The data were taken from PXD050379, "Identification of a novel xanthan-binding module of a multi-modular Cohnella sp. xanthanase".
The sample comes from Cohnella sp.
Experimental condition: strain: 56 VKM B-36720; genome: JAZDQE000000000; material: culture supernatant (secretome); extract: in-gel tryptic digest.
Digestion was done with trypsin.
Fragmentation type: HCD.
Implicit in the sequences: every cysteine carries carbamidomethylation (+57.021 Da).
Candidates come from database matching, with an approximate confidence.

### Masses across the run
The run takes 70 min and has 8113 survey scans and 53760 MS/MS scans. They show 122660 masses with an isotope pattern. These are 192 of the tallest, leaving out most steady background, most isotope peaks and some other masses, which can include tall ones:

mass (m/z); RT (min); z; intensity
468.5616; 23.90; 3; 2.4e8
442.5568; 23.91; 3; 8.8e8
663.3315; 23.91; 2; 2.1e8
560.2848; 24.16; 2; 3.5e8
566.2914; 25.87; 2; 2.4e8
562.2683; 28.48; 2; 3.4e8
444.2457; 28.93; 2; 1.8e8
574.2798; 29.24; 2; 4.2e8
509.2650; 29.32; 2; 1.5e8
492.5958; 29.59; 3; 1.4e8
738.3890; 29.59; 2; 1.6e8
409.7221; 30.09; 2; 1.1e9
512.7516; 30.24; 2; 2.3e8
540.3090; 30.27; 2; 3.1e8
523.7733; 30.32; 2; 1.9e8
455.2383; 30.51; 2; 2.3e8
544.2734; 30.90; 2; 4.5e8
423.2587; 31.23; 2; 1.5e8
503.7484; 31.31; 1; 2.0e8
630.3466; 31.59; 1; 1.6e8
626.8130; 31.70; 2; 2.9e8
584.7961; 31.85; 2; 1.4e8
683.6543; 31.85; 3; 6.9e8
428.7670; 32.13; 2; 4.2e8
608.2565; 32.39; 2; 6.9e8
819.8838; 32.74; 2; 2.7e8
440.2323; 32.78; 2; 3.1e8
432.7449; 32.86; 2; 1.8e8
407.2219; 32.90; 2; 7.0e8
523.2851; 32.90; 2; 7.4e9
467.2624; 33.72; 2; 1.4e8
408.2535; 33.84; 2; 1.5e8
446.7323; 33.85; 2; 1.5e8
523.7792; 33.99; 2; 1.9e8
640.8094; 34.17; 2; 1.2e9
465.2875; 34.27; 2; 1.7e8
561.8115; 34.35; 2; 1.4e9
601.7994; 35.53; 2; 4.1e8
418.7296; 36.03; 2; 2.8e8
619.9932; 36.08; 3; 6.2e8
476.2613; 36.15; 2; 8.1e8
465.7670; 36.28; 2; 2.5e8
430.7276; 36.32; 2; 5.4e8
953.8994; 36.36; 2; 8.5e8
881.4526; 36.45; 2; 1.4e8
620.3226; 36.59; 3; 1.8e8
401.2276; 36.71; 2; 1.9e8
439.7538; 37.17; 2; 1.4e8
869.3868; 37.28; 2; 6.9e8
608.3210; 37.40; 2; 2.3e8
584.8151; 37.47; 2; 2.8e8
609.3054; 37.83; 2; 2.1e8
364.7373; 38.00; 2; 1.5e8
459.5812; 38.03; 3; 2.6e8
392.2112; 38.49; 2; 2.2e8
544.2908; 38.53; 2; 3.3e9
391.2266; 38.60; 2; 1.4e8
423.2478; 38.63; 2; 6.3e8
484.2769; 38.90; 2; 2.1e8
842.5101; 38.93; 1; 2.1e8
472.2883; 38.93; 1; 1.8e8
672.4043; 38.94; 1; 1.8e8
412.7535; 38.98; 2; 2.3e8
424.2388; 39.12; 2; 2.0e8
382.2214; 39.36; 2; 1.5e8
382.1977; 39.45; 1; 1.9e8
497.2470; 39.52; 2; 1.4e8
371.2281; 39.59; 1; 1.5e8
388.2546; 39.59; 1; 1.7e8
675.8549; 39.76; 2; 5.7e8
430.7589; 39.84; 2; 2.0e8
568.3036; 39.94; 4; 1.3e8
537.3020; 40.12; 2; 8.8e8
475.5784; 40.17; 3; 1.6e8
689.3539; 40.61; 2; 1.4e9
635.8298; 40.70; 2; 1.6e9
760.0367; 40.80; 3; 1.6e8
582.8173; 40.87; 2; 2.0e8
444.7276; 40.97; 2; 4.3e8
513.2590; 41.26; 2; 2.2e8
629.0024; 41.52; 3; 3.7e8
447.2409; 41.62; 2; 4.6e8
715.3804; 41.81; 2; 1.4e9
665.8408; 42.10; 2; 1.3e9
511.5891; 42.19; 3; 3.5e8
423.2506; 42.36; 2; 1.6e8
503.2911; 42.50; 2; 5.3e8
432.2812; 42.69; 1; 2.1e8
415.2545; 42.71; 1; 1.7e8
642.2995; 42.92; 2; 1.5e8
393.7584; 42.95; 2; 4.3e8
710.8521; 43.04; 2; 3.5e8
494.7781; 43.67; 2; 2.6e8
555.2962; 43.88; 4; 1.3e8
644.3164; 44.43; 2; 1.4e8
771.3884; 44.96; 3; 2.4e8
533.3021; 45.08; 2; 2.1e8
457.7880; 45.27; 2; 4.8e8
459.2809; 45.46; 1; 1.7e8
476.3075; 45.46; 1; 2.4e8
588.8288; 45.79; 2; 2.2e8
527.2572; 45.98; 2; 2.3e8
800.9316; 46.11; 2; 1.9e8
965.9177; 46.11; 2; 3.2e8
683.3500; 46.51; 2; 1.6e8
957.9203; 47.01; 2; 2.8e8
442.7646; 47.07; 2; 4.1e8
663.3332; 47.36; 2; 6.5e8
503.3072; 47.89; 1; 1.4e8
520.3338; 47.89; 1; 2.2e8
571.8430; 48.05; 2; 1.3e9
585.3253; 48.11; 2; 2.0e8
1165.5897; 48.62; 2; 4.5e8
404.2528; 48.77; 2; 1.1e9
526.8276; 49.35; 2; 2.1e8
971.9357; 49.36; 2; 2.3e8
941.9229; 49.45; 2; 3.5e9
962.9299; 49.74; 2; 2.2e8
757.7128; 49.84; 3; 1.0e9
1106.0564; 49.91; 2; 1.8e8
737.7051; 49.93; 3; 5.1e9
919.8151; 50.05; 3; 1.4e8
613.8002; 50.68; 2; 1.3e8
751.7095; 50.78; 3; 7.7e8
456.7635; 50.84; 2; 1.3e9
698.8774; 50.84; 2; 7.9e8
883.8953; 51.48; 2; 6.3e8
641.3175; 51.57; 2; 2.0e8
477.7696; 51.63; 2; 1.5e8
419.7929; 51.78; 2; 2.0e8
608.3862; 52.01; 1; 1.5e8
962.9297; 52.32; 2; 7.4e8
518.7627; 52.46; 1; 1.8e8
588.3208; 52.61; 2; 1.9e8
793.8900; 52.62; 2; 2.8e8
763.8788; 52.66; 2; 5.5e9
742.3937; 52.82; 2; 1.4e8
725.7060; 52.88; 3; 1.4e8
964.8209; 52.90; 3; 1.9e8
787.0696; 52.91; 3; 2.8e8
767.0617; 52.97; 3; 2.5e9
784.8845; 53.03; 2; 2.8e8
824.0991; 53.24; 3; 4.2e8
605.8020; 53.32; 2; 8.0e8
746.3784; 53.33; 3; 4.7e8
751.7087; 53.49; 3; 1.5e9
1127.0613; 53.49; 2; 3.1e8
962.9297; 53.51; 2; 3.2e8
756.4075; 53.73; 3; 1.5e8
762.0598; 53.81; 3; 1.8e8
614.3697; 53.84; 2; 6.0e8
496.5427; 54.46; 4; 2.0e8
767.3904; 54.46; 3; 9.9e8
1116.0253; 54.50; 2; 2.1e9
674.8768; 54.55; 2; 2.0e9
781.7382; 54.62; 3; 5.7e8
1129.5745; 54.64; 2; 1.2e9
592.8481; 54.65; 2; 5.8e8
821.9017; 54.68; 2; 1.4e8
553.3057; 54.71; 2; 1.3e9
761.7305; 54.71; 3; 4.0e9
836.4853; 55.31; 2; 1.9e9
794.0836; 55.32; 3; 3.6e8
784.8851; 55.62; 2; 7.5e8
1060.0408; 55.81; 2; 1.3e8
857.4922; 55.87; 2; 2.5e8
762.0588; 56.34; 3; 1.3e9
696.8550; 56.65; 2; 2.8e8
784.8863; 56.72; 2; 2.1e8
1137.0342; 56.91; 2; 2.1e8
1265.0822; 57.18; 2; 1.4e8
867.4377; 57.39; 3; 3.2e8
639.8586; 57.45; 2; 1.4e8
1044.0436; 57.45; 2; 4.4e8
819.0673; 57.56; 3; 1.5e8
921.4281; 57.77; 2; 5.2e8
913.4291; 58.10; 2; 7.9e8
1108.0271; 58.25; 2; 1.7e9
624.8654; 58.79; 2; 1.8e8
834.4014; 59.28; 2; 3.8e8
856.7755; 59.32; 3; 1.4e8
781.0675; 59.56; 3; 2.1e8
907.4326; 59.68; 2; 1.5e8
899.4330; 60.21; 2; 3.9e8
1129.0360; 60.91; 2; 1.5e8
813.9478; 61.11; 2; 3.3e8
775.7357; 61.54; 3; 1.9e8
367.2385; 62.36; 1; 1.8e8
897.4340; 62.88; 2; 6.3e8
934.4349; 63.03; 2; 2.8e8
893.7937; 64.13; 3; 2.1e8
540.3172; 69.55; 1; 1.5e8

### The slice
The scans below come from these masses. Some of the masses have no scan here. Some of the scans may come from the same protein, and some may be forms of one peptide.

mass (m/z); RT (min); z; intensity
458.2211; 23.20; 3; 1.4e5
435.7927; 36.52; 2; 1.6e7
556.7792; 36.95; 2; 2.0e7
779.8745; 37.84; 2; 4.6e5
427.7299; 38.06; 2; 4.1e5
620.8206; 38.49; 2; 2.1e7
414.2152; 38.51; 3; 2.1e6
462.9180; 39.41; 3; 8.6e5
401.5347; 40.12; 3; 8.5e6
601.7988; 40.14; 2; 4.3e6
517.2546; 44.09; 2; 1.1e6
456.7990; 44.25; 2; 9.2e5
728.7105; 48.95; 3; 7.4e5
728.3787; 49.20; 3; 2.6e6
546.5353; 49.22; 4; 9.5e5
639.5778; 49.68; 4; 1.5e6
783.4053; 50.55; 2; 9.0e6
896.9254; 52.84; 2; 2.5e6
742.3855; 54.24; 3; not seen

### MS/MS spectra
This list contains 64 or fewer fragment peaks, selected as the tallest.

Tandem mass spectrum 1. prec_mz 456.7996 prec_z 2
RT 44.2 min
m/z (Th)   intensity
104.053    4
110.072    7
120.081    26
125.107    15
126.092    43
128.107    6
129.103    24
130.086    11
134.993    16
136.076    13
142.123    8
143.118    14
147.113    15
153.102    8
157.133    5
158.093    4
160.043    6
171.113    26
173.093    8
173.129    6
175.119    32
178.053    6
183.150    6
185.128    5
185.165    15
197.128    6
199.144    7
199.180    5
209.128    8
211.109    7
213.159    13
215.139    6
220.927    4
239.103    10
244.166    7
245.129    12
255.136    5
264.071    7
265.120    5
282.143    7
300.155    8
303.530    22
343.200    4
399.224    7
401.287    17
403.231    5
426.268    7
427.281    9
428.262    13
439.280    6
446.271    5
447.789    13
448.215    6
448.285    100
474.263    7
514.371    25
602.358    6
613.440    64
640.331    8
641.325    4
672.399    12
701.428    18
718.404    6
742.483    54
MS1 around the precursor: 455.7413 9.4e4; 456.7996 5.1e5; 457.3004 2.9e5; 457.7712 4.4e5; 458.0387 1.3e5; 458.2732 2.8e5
Proposed peptide: [Acetyl]-KEVIILR
Chance of being right: 90%
Fragment matches: a1 = 143.12, y1-NH3 = 158.09, b1 = 171.11, y1 = 175.12, int VI-CO = 185.17, int VI = 213.16, b2-H2O = 282.14, b2 = 300.16, b3 = 399.22, y3 = 401.29, parent-H2O^2+ = 447.79, parent-NH3^2+ = 448.29, y4 = 514.37, y5 = 613.44, y6 = 742.48

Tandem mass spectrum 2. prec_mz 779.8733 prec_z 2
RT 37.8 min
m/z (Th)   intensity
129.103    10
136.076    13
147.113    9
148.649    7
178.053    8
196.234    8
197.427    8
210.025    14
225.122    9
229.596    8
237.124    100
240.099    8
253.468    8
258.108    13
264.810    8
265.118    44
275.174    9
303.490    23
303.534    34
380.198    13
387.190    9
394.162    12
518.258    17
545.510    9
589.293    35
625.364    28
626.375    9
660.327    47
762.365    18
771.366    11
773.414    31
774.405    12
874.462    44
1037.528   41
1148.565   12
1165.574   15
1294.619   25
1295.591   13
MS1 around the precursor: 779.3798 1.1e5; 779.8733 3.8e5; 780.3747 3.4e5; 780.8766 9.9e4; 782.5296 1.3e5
Proposed peptide: TYEQYTLAANQ[Deamidated]QK
Chance of being right: 40%
Close rivals: TYEQYTLAAN[Deamidated]QQK, probability 30%; TYEQYTLAANQQ[Deamidated]K, probability 30%
Same sequence; the site is what is uncertain.
Fragment matches (first sequence): y1-H2O = 129.10, imm Y = 136.08, y1 = 147.11, a2 = 237.12, int EQ-H2O = 240.10, int EQ = 258.11, b2 = 265.12, y2 = 275.17, y3-NH3 = 387.19, b3 = 394.16, y4 = 518.26, y5 = 589.29, y6 = 660.33, parent-NH3^2+ = 771.37, y7 = 773.41, y8 = 874.46, y9 = 1037.53, y10-NH3 = 1148.57, y10 = 1165.57, y11 = 1294.62

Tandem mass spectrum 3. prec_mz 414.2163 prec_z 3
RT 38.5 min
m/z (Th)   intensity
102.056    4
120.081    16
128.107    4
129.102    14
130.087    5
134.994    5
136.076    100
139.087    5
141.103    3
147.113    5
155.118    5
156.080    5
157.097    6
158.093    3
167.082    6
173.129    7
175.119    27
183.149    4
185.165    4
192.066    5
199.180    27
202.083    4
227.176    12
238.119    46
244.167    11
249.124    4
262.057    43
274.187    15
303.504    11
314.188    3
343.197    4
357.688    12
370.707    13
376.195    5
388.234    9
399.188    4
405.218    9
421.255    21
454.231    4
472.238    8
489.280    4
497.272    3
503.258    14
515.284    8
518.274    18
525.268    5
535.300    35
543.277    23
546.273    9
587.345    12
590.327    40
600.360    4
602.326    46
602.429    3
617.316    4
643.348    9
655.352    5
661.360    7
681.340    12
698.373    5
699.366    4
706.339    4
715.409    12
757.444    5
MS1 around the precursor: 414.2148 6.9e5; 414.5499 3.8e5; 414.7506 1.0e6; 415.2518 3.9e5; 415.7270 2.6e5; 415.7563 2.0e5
Proposed peptide: KVDEAYNFVR
Chance of being right: 99%
Fragment matches: imm E = 102.06, imm F = 120.08, imm Y = 136.08, y1-NH3 = 158.09, y1 = 175.12, y2 = 274.19, b3 = 343.20, y3 = 421.26, b4-H2O = 454.23, b4 = 472.24, a5 = 515.28, y4-NH3 = 518.27, b5-H2O = 525.27, y4 = 535.30, b5 = 543.28, y5-NH3 = 681.34, b6 = 706.34

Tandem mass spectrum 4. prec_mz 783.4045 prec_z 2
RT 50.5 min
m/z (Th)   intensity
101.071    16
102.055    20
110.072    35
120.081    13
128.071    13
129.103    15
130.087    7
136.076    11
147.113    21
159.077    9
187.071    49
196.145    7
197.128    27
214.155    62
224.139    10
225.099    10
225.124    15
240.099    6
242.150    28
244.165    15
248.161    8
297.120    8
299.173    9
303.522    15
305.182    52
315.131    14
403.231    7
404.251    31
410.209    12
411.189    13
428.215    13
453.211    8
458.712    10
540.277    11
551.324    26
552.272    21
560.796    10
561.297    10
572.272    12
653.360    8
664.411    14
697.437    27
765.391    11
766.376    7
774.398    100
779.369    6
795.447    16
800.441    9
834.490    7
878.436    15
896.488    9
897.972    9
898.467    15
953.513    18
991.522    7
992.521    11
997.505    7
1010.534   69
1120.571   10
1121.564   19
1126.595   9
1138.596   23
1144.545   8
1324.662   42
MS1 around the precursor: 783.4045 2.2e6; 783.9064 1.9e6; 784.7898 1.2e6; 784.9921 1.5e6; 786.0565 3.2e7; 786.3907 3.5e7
Proposed peptide: QLGEQGGTMLFVGTK
Chance of being right: 99%
Fragment matches: a1 = 101.07, imm E = 102.06, imm F = 120.08, y1-H2O = 129.10, y1-NH3 = 130.09, y1 = 147.11, int GT = 159.08, int GE = 187.07, a2 = 214.16, b2-H2O = 224.14, b2-NH3 = 225.12, b2 = 242.15, y2 = 248.16, int GEQ-H2O = 297.12, b3 = 299.17, y3 = 305.18, int GEQ = 315.13, y4 = 404.25, b4-H2O = 410.21, b4-NH3 = 411.19, b4 = 428.22, y5 = 551.32, y11-H2O^2+ = 560.80, y11-H2O^2+ iso1 = 561.30, y6 = 664.41, parent-H2O^2+ = 774.40, y7 = 795.45, y8 = 896.49, y9 = 953.51, y10-H2O = 992.52, y10 = 1010.53, y11-H2O = 1120.57, y11-NH3 = 1121.56, y11 = 1138.60, b11-H2O = 1144.55, y13 = 1324.66

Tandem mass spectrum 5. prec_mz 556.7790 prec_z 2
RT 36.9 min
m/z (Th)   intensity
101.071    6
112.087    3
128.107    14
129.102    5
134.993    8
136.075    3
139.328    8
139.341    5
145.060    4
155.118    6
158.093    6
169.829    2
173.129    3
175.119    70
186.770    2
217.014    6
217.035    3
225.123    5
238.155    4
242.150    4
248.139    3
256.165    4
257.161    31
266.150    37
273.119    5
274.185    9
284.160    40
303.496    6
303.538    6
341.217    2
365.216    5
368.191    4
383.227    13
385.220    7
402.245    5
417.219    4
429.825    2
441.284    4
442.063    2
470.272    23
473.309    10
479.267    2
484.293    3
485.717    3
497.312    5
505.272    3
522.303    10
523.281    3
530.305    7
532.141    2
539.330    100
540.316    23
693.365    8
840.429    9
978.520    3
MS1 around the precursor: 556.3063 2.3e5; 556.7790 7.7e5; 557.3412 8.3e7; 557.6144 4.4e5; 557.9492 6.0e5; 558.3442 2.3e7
Proposed peptide: SGQFYINQR
Chance of being right: 99%
Fragment matches: imm Q = 101.07, imm R-NH3 = 112.09, imm Y = 136.08, b2 = 145.06, y1-NH3 = 158.09, y1 = 175.12, b3 = 273.12, y3 = 417.22, y4 = 530.31, y5 = 693.37, y6 = 840.43

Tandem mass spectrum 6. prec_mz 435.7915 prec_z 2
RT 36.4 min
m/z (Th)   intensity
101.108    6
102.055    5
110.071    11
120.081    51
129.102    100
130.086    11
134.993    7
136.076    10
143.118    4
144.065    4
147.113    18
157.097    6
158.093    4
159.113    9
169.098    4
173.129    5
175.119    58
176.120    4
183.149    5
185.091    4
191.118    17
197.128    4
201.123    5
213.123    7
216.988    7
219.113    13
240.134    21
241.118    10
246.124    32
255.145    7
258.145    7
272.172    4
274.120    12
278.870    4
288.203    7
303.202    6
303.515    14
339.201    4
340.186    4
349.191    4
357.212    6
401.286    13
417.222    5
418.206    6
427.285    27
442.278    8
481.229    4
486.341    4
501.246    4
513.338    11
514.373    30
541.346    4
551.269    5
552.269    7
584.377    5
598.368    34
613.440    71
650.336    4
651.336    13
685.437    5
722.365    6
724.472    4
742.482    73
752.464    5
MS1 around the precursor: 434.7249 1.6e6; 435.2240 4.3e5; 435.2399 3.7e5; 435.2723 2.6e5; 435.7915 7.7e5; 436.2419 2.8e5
Relative to scan 1, this peptide measures about 42.02 Da lighter. Recurring here: scan 1's y1, y3, y4, y5 and y6. Shifted by that mass: that scan's b2 to 258.15, b3 to 357.21.
Proposed peptide: KEVIILR
Chance of being right: 99%
Fragment matches: a1 = 101.11, imm E = 102.06, y1-NH3 = 158.09, y1 = 175.12, y1 iso1 = 176.12, b2-H2O = 240.13, b2-NH3 = 241.12, b2 = 258.15, y2 = 288.20, b3-H2O = 339.20, b3-NH3 = 340.19, b3 = 357.21, y3 = 401.29, parent-NH3^2+ = 427.29, y4 = 514.37, y5 = 613.44, y6-H2O = 724.47, y6 = 742.48

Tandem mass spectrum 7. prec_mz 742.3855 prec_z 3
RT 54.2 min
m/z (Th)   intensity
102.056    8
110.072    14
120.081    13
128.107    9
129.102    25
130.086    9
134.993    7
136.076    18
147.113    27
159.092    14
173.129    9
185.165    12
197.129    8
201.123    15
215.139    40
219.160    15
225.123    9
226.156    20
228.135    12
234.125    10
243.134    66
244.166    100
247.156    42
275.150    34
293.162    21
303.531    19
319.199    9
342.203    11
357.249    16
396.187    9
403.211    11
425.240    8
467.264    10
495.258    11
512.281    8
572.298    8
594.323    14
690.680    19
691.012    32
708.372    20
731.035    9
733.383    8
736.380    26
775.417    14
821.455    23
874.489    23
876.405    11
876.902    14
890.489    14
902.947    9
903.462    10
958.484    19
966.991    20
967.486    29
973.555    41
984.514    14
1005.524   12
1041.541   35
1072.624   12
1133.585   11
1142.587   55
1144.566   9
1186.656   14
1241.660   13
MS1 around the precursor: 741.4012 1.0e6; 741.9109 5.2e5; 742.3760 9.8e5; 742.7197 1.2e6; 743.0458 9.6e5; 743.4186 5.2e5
Proposed peptide: [Acetyl]-LHQLDKWEQDGTFEVLPK
Chance of being right: 30%
Fragment matches: imm E = 102.06, imm H = 110.07, imm F = 120.08, a1 = 128.11, y1-H2O = 129.10, y1-NH3 = 130.09, y1 = 147.11, imm W = 159.09, y2-H2O = 226.16, y2 = 244.17, b2-H2O = 275.15, b2 = 293.16, int EVL = 342.20, y3 = 357.25, b3-H2O = 403.21, y17^3+ = 690.68, y17^3+ iso1 = 691.01, parent-H2O^3+ = 736.38, b14-H2O^2+ = 876.41, b14-NH3^2+ = 876.90, y8 = 890.49, y15^2+ = 902.95, y16-NH3^2+ = 958.48, y16^2+ = 966.99, y16^2+ iso1 = 967.49, y9 = 1005.52, y10 = 1133.59

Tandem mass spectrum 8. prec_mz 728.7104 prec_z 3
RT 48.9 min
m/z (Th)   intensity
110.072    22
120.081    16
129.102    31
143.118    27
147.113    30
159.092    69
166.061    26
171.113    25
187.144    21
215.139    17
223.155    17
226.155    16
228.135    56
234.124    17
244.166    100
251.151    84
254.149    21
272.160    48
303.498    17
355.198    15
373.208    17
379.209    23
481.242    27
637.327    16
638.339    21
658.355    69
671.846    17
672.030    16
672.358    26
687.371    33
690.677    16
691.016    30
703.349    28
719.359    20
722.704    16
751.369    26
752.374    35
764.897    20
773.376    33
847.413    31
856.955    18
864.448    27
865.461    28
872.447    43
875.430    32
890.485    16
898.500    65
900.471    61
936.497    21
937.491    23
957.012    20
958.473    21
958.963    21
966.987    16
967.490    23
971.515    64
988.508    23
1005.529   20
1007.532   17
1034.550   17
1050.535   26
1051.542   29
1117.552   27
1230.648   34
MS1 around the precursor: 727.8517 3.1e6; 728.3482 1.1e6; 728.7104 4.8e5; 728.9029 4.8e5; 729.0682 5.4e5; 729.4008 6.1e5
Proposed peptide: LHQLDKWEQDGTFEVLPK with an M+1 precursor
Chance of being right: 90%
Fragment matches: imm H = 110.07, imm F = 120.08, y1-H2O = 129.10, y1 = 147.11, imm W = 159.09, a2 = 223.16, y2-H2O = 226.16, y2 = 244.17, b2 = 251.15, b3 = 379.21, y17^3+ = 690.68, y17^3+ iso1 = 691.02, parent-NH3^3+ = 722.70, y16-NH3^2+ = 958.47, y16^2+ = 966.99, y16^2+ iso1 = 967.49, y9-NH3 = 988.51, y9 = 1005.53, b8 = 1050.54, b8 iso1 = 1051.54

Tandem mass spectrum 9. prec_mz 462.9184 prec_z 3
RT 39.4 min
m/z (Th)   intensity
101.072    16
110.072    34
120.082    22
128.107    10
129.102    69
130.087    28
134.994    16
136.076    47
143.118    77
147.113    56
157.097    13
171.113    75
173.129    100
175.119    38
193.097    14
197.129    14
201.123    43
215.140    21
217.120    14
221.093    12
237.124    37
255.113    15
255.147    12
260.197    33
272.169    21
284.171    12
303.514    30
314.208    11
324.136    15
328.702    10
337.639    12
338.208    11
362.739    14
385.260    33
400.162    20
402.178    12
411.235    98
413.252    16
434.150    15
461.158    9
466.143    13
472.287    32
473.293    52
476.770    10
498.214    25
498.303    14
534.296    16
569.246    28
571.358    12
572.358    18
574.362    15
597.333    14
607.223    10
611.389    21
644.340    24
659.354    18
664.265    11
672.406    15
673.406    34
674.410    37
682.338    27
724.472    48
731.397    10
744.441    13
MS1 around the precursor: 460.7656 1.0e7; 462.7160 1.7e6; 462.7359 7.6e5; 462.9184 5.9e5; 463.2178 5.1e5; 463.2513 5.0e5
Proposed peptide: VGYLDQHSVLQK
Chance of being right: 90%
Fragment matches: imm Q = 101.07, imm H = 110.07, a2 = 129.10, y1-NH3 = 130.09, imm Y = 136.08, y1 = 147.11, b2 = 157.10, y7-H2O^2+ = 411.24, y9^2+ = 534.30, y5 = 574.36, y11^2+ = 644.34

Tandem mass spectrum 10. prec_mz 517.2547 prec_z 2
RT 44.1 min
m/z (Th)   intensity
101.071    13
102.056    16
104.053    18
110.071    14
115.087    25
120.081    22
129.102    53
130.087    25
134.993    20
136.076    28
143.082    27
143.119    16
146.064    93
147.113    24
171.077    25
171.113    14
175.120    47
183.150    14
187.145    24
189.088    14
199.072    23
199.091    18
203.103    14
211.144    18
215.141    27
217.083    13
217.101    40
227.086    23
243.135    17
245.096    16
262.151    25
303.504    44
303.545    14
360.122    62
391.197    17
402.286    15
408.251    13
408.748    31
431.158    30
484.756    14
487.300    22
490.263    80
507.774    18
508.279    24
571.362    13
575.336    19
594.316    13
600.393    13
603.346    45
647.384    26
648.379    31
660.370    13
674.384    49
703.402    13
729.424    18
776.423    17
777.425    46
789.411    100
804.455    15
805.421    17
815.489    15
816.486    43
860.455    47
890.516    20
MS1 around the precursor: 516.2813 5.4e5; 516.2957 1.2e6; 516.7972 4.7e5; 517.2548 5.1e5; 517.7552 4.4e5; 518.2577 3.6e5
Proposed peptide: [Delta:H(2)C(2)]-M[Oxidation]ADAIVESR
Chance of being right: 90%
Fragment matches: imm E = 102.06, imm M = 104.05, a1 = 146.06, y1 = 175.12, int ES-CO = 189.09, int ES-H2O = 199.07, int ES = 217.08, a2 = 217.10, b2-H2O = 227.09, b2 = 245.10, y2 = 262.15, b3 = 360.12, y3 = 391.20, b4 = 431.16, y4 = 490.26, y5 = 603.35, y6 = 674.38, y7 = 789.41, y8 = 860.46

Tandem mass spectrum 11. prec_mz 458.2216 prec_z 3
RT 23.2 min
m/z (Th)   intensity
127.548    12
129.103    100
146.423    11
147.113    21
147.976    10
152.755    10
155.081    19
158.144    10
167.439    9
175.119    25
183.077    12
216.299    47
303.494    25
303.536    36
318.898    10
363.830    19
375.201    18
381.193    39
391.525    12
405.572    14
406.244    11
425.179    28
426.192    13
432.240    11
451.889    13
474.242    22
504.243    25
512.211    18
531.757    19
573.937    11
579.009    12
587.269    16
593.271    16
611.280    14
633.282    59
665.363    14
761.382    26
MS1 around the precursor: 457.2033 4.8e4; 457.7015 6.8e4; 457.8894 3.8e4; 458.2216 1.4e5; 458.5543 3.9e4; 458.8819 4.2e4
Proposed peptide: [Gln->pyro-Glu]-QAQDSVKEEAER
Chance of being right: 90%
Fragment matches: a2 = 155.08, y1 = 175.12, b2 = 183.08, y3 = 375.20, y6^2+ = 381.19, y8^2+ = 474.24, y4 = 504.24, y9^2+ = 531.76, y10-NH3^2+ = 587.27, y5 = 633.28, y6 = 761.38

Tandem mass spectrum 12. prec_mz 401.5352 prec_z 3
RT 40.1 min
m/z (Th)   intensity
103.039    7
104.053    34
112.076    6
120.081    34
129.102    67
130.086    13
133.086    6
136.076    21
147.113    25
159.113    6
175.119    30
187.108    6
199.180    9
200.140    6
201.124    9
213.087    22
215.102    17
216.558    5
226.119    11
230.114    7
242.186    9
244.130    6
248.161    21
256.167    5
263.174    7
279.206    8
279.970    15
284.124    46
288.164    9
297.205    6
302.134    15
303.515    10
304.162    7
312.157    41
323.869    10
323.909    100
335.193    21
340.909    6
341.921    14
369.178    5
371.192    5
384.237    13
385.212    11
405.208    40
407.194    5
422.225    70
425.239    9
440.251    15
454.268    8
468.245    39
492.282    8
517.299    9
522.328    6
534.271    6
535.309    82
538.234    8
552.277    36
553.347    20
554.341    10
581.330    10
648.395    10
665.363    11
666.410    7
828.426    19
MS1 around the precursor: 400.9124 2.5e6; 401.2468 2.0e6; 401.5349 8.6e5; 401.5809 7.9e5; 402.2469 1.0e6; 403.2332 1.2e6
Proposed peptide: MDKYIFTER
Chance of being right: 99%
Fragment matches: imm M = 104.05, imm F = 120.08, imm Y = 136.08, y1 = 175.12, y2 = 304.16, y3 = 405.21, int DKY = 407.19, y4-H2O = 534.27, b4 = 538.23, y4 = 552.28, y5 = 665.36, y6 = 828.43

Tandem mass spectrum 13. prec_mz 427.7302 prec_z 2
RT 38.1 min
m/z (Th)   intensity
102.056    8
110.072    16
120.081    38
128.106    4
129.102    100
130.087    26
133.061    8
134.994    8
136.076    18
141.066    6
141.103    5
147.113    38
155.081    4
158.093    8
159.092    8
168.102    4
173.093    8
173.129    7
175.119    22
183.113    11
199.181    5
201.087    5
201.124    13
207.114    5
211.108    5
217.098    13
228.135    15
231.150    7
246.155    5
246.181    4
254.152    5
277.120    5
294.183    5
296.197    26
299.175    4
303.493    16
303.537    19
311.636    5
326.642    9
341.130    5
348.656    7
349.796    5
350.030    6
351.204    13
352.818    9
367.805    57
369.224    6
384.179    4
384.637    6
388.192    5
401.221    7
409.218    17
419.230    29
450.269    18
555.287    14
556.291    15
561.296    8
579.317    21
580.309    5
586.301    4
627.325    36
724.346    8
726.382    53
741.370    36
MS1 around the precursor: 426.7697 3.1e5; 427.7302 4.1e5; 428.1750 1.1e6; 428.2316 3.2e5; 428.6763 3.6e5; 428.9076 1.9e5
Proposed peptide: INAFYAR
Chance of being right: 99%
Fragment matches: imm F = 120.08, imm Y = 136.08, y1-NH3 = 158.09, y1 = 175.12, b2-NH3 = 211.11, b2 = 228.14, y2 = 246.16, b3 = 299.18, y3 = 409.22, y4 = 556.29, y5 = 627.33, y6-NH3 = 724.35, y6 = 741.37

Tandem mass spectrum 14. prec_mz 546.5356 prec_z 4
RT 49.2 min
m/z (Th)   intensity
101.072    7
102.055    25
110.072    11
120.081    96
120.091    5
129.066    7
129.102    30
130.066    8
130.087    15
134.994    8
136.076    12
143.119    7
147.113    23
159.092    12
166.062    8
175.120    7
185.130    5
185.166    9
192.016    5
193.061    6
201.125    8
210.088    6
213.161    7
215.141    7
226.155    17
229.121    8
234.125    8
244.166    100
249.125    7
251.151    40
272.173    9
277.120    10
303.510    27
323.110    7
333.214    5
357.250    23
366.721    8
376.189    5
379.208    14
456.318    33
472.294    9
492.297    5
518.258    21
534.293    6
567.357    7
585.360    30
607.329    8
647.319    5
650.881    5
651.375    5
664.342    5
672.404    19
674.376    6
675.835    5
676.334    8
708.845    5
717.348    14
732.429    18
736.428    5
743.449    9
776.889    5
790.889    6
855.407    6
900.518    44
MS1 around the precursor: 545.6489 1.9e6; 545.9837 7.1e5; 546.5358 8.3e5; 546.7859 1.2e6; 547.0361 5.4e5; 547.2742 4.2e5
Proposed peptide: LHQLDKWEQDGTFEVLPK
Chance of being right: 99%
Fragment matches: imm Q = 101.07, imm E = 102.06, imm H = 110.07, imm F = 120.08, y1-H2O = 129.10, y1-NH3 = 130.09, y1 = 147.11, imm W = 159.09, int VL-CO = 185.17, int LD-CO = 201.13, int VL = 213.16, y2-H2O = 226.16, int LD = 229.12, y2 = 244.17, int TF = 249.13, b2 = 251.15, int FE = 277.12, y3 = 357.25, y6^2+ = 366.72, int FEV = 376.19, b3 = 379.21, y4 = 456.32, b4 = 492.30, y5-H2O = 567.36, y5 = 585.36, b5 = 607.33, b10^2+ = 647.32, b11^2+ = 675.84, b11^2+ iso1 = 676.33, b12-H2O^2+ = 717.35, y6 = 732.43, b13-H2O^2+ = 790.89, b14-H2O^2+ = 855.41

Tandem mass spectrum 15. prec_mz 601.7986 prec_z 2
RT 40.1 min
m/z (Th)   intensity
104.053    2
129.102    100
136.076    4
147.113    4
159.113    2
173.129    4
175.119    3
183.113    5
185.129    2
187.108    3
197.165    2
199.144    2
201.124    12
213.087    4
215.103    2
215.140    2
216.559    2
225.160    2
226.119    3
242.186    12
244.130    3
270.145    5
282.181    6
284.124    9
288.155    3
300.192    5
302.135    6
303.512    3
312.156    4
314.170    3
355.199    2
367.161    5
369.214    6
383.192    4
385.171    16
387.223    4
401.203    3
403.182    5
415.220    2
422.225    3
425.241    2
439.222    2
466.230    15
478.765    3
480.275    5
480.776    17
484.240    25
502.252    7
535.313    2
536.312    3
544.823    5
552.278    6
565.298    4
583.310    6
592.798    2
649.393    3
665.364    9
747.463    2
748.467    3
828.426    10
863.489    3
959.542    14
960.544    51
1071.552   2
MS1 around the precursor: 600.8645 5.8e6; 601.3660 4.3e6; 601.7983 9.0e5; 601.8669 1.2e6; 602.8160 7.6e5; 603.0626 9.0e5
Same neutral mass as scan 12, in a different charge state and at about the same time. The peaks in common include scan 12's y1, y4, y5 and y6.
Proposed peptide: MDKYIFTER
Chance of being right: 90%
Fragment matches: imm M = 104.05, imm Y = 136.08, y1 = 175.12, y7^2+ = 478.77, y4 = 552.28, parent-H2O^2+ = 592.80, y5 = 665.36, y6 = 828.43, y8 = 1071.55

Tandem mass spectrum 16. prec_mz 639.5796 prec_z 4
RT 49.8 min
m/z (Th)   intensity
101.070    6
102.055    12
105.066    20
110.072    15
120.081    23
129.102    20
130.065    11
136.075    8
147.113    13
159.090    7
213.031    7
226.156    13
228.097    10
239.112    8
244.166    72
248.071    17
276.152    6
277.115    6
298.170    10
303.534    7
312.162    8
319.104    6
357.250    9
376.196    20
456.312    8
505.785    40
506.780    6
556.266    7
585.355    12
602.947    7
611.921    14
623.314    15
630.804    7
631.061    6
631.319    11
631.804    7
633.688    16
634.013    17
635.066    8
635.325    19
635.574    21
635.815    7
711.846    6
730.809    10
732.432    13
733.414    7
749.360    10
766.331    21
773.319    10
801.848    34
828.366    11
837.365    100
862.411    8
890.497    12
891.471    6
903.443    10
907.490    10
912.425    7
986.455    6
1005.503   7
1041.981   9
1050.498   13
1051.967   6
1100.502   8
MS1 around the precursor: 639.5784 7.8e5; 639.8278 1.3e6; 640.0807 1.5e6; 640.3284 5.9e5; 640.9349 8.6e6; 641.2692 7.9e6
Compared with scan 14, this peptide measures about 372.18 Da heavier. Recurring here: scan 14's y1, y2, y3, y4, y5 and y6. Shifted by that mass: scan 14's b2 to 623.31 (b5 here).
Proposed peptide: TDRLHQLDKWEQDGTFEVLPK
Chance of being right: 99%
Fragment matches: imm Q = 101.07, imm E = 102.06, imm H = 110.07, imm F = 120.08, y1-H2O = 129.10, y1 = 147.11, imm W = 159.09, y2-H2O = 226.16, y2 = 244.17, b5^2+ = 312.16, y3 = 357.25, b6^2+ = 376.20, y4 = 456.31, y5 = 585.36, b5 = 623.31, parent-H2O^4+ = 635.07, parent-NH3^4+ = 635.33, parent-NH3^4+ iso1 = 635.57, b11^2+ = 711.85, y6 = 732.43, y8 = 890.50, b15-H2O^2+ = 903.44, b15^2+ = 912.43, b17-NH3^2+ = 1041.98, b17^2+ = 1050.50

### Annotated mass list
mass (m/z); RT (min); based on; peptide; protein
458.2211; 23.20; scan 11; [Gln->pyro-Glu]-QAQDSVKEEAER; rpsB
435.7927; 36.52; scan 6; KEVIILR; rpsB
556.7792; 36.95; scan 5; SGQFYINQR; rpsB
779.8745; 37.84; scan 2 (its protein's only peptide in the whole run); TYEQYTLAANQ[Deamidated]QK (site uncertain); Efflux RND transporter permease subunit (A0ABT6TNZ3) (rests on one peptide)
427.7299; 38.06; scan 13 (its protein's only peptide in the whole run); INAFYAR; LCP family protein (A0ABT6TIM7) (rests on one peptide)
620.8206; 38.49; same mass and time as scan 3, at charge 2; KVDEAYNFVR; rpsB
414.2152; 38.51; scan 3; KVDEAYNFVR; rpsB
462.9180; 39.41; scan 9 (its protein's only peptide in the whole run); VGYLDQHSVLQK; ABC-F family ATP-binding cassette domain-containing protein (A0ABT6TBQ9) (rests on one peptide)
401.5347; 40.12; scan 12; MDKYIFTER; rpsB
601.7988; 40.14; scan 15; MDKYIFTER; rpsB
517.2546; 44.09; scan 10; [Delta:H(2)C(2)]-M[Oxidation]ADAIVESR; rpsB
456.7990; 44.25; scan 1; [Acetyl]-KEVIILR; rpsB
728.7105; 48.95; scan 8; LHQLDKWEQDGTFEVLPK with an M+1 precursor; rpsB
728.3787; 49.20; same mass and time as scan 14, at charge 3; LHQLDKWEQDGTFEVLPK; rpsB
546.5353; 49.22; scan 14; LHQLDKWEQDGTFEVLPK; rpsB
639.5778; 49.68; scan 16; TDRLHQLDKWEQDGTFEVLPK; rpsB
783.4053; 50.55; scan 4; QLGEQGGTMLFVGTK; rpsB
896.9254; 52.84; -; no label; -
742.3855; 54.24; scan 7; [Acetyl]-LHQLDKWEQDGTFEVLPK (only a guess); rpsB, if the peptide is right

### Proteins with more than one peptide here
- Scans 1, 3, 4, 5, 6, 8, 10, 11, 12, 14, 15 and 16: 9 peptides of Small ribosomal subunit protein uS2 (rpsB, A0ABT6THJ5, Cohnella hashimotonis). These scans cover residues 27-35, 49-73, 75-95, 111-138 and 217-225 of its 232 residues. Scan 7 may belong here too.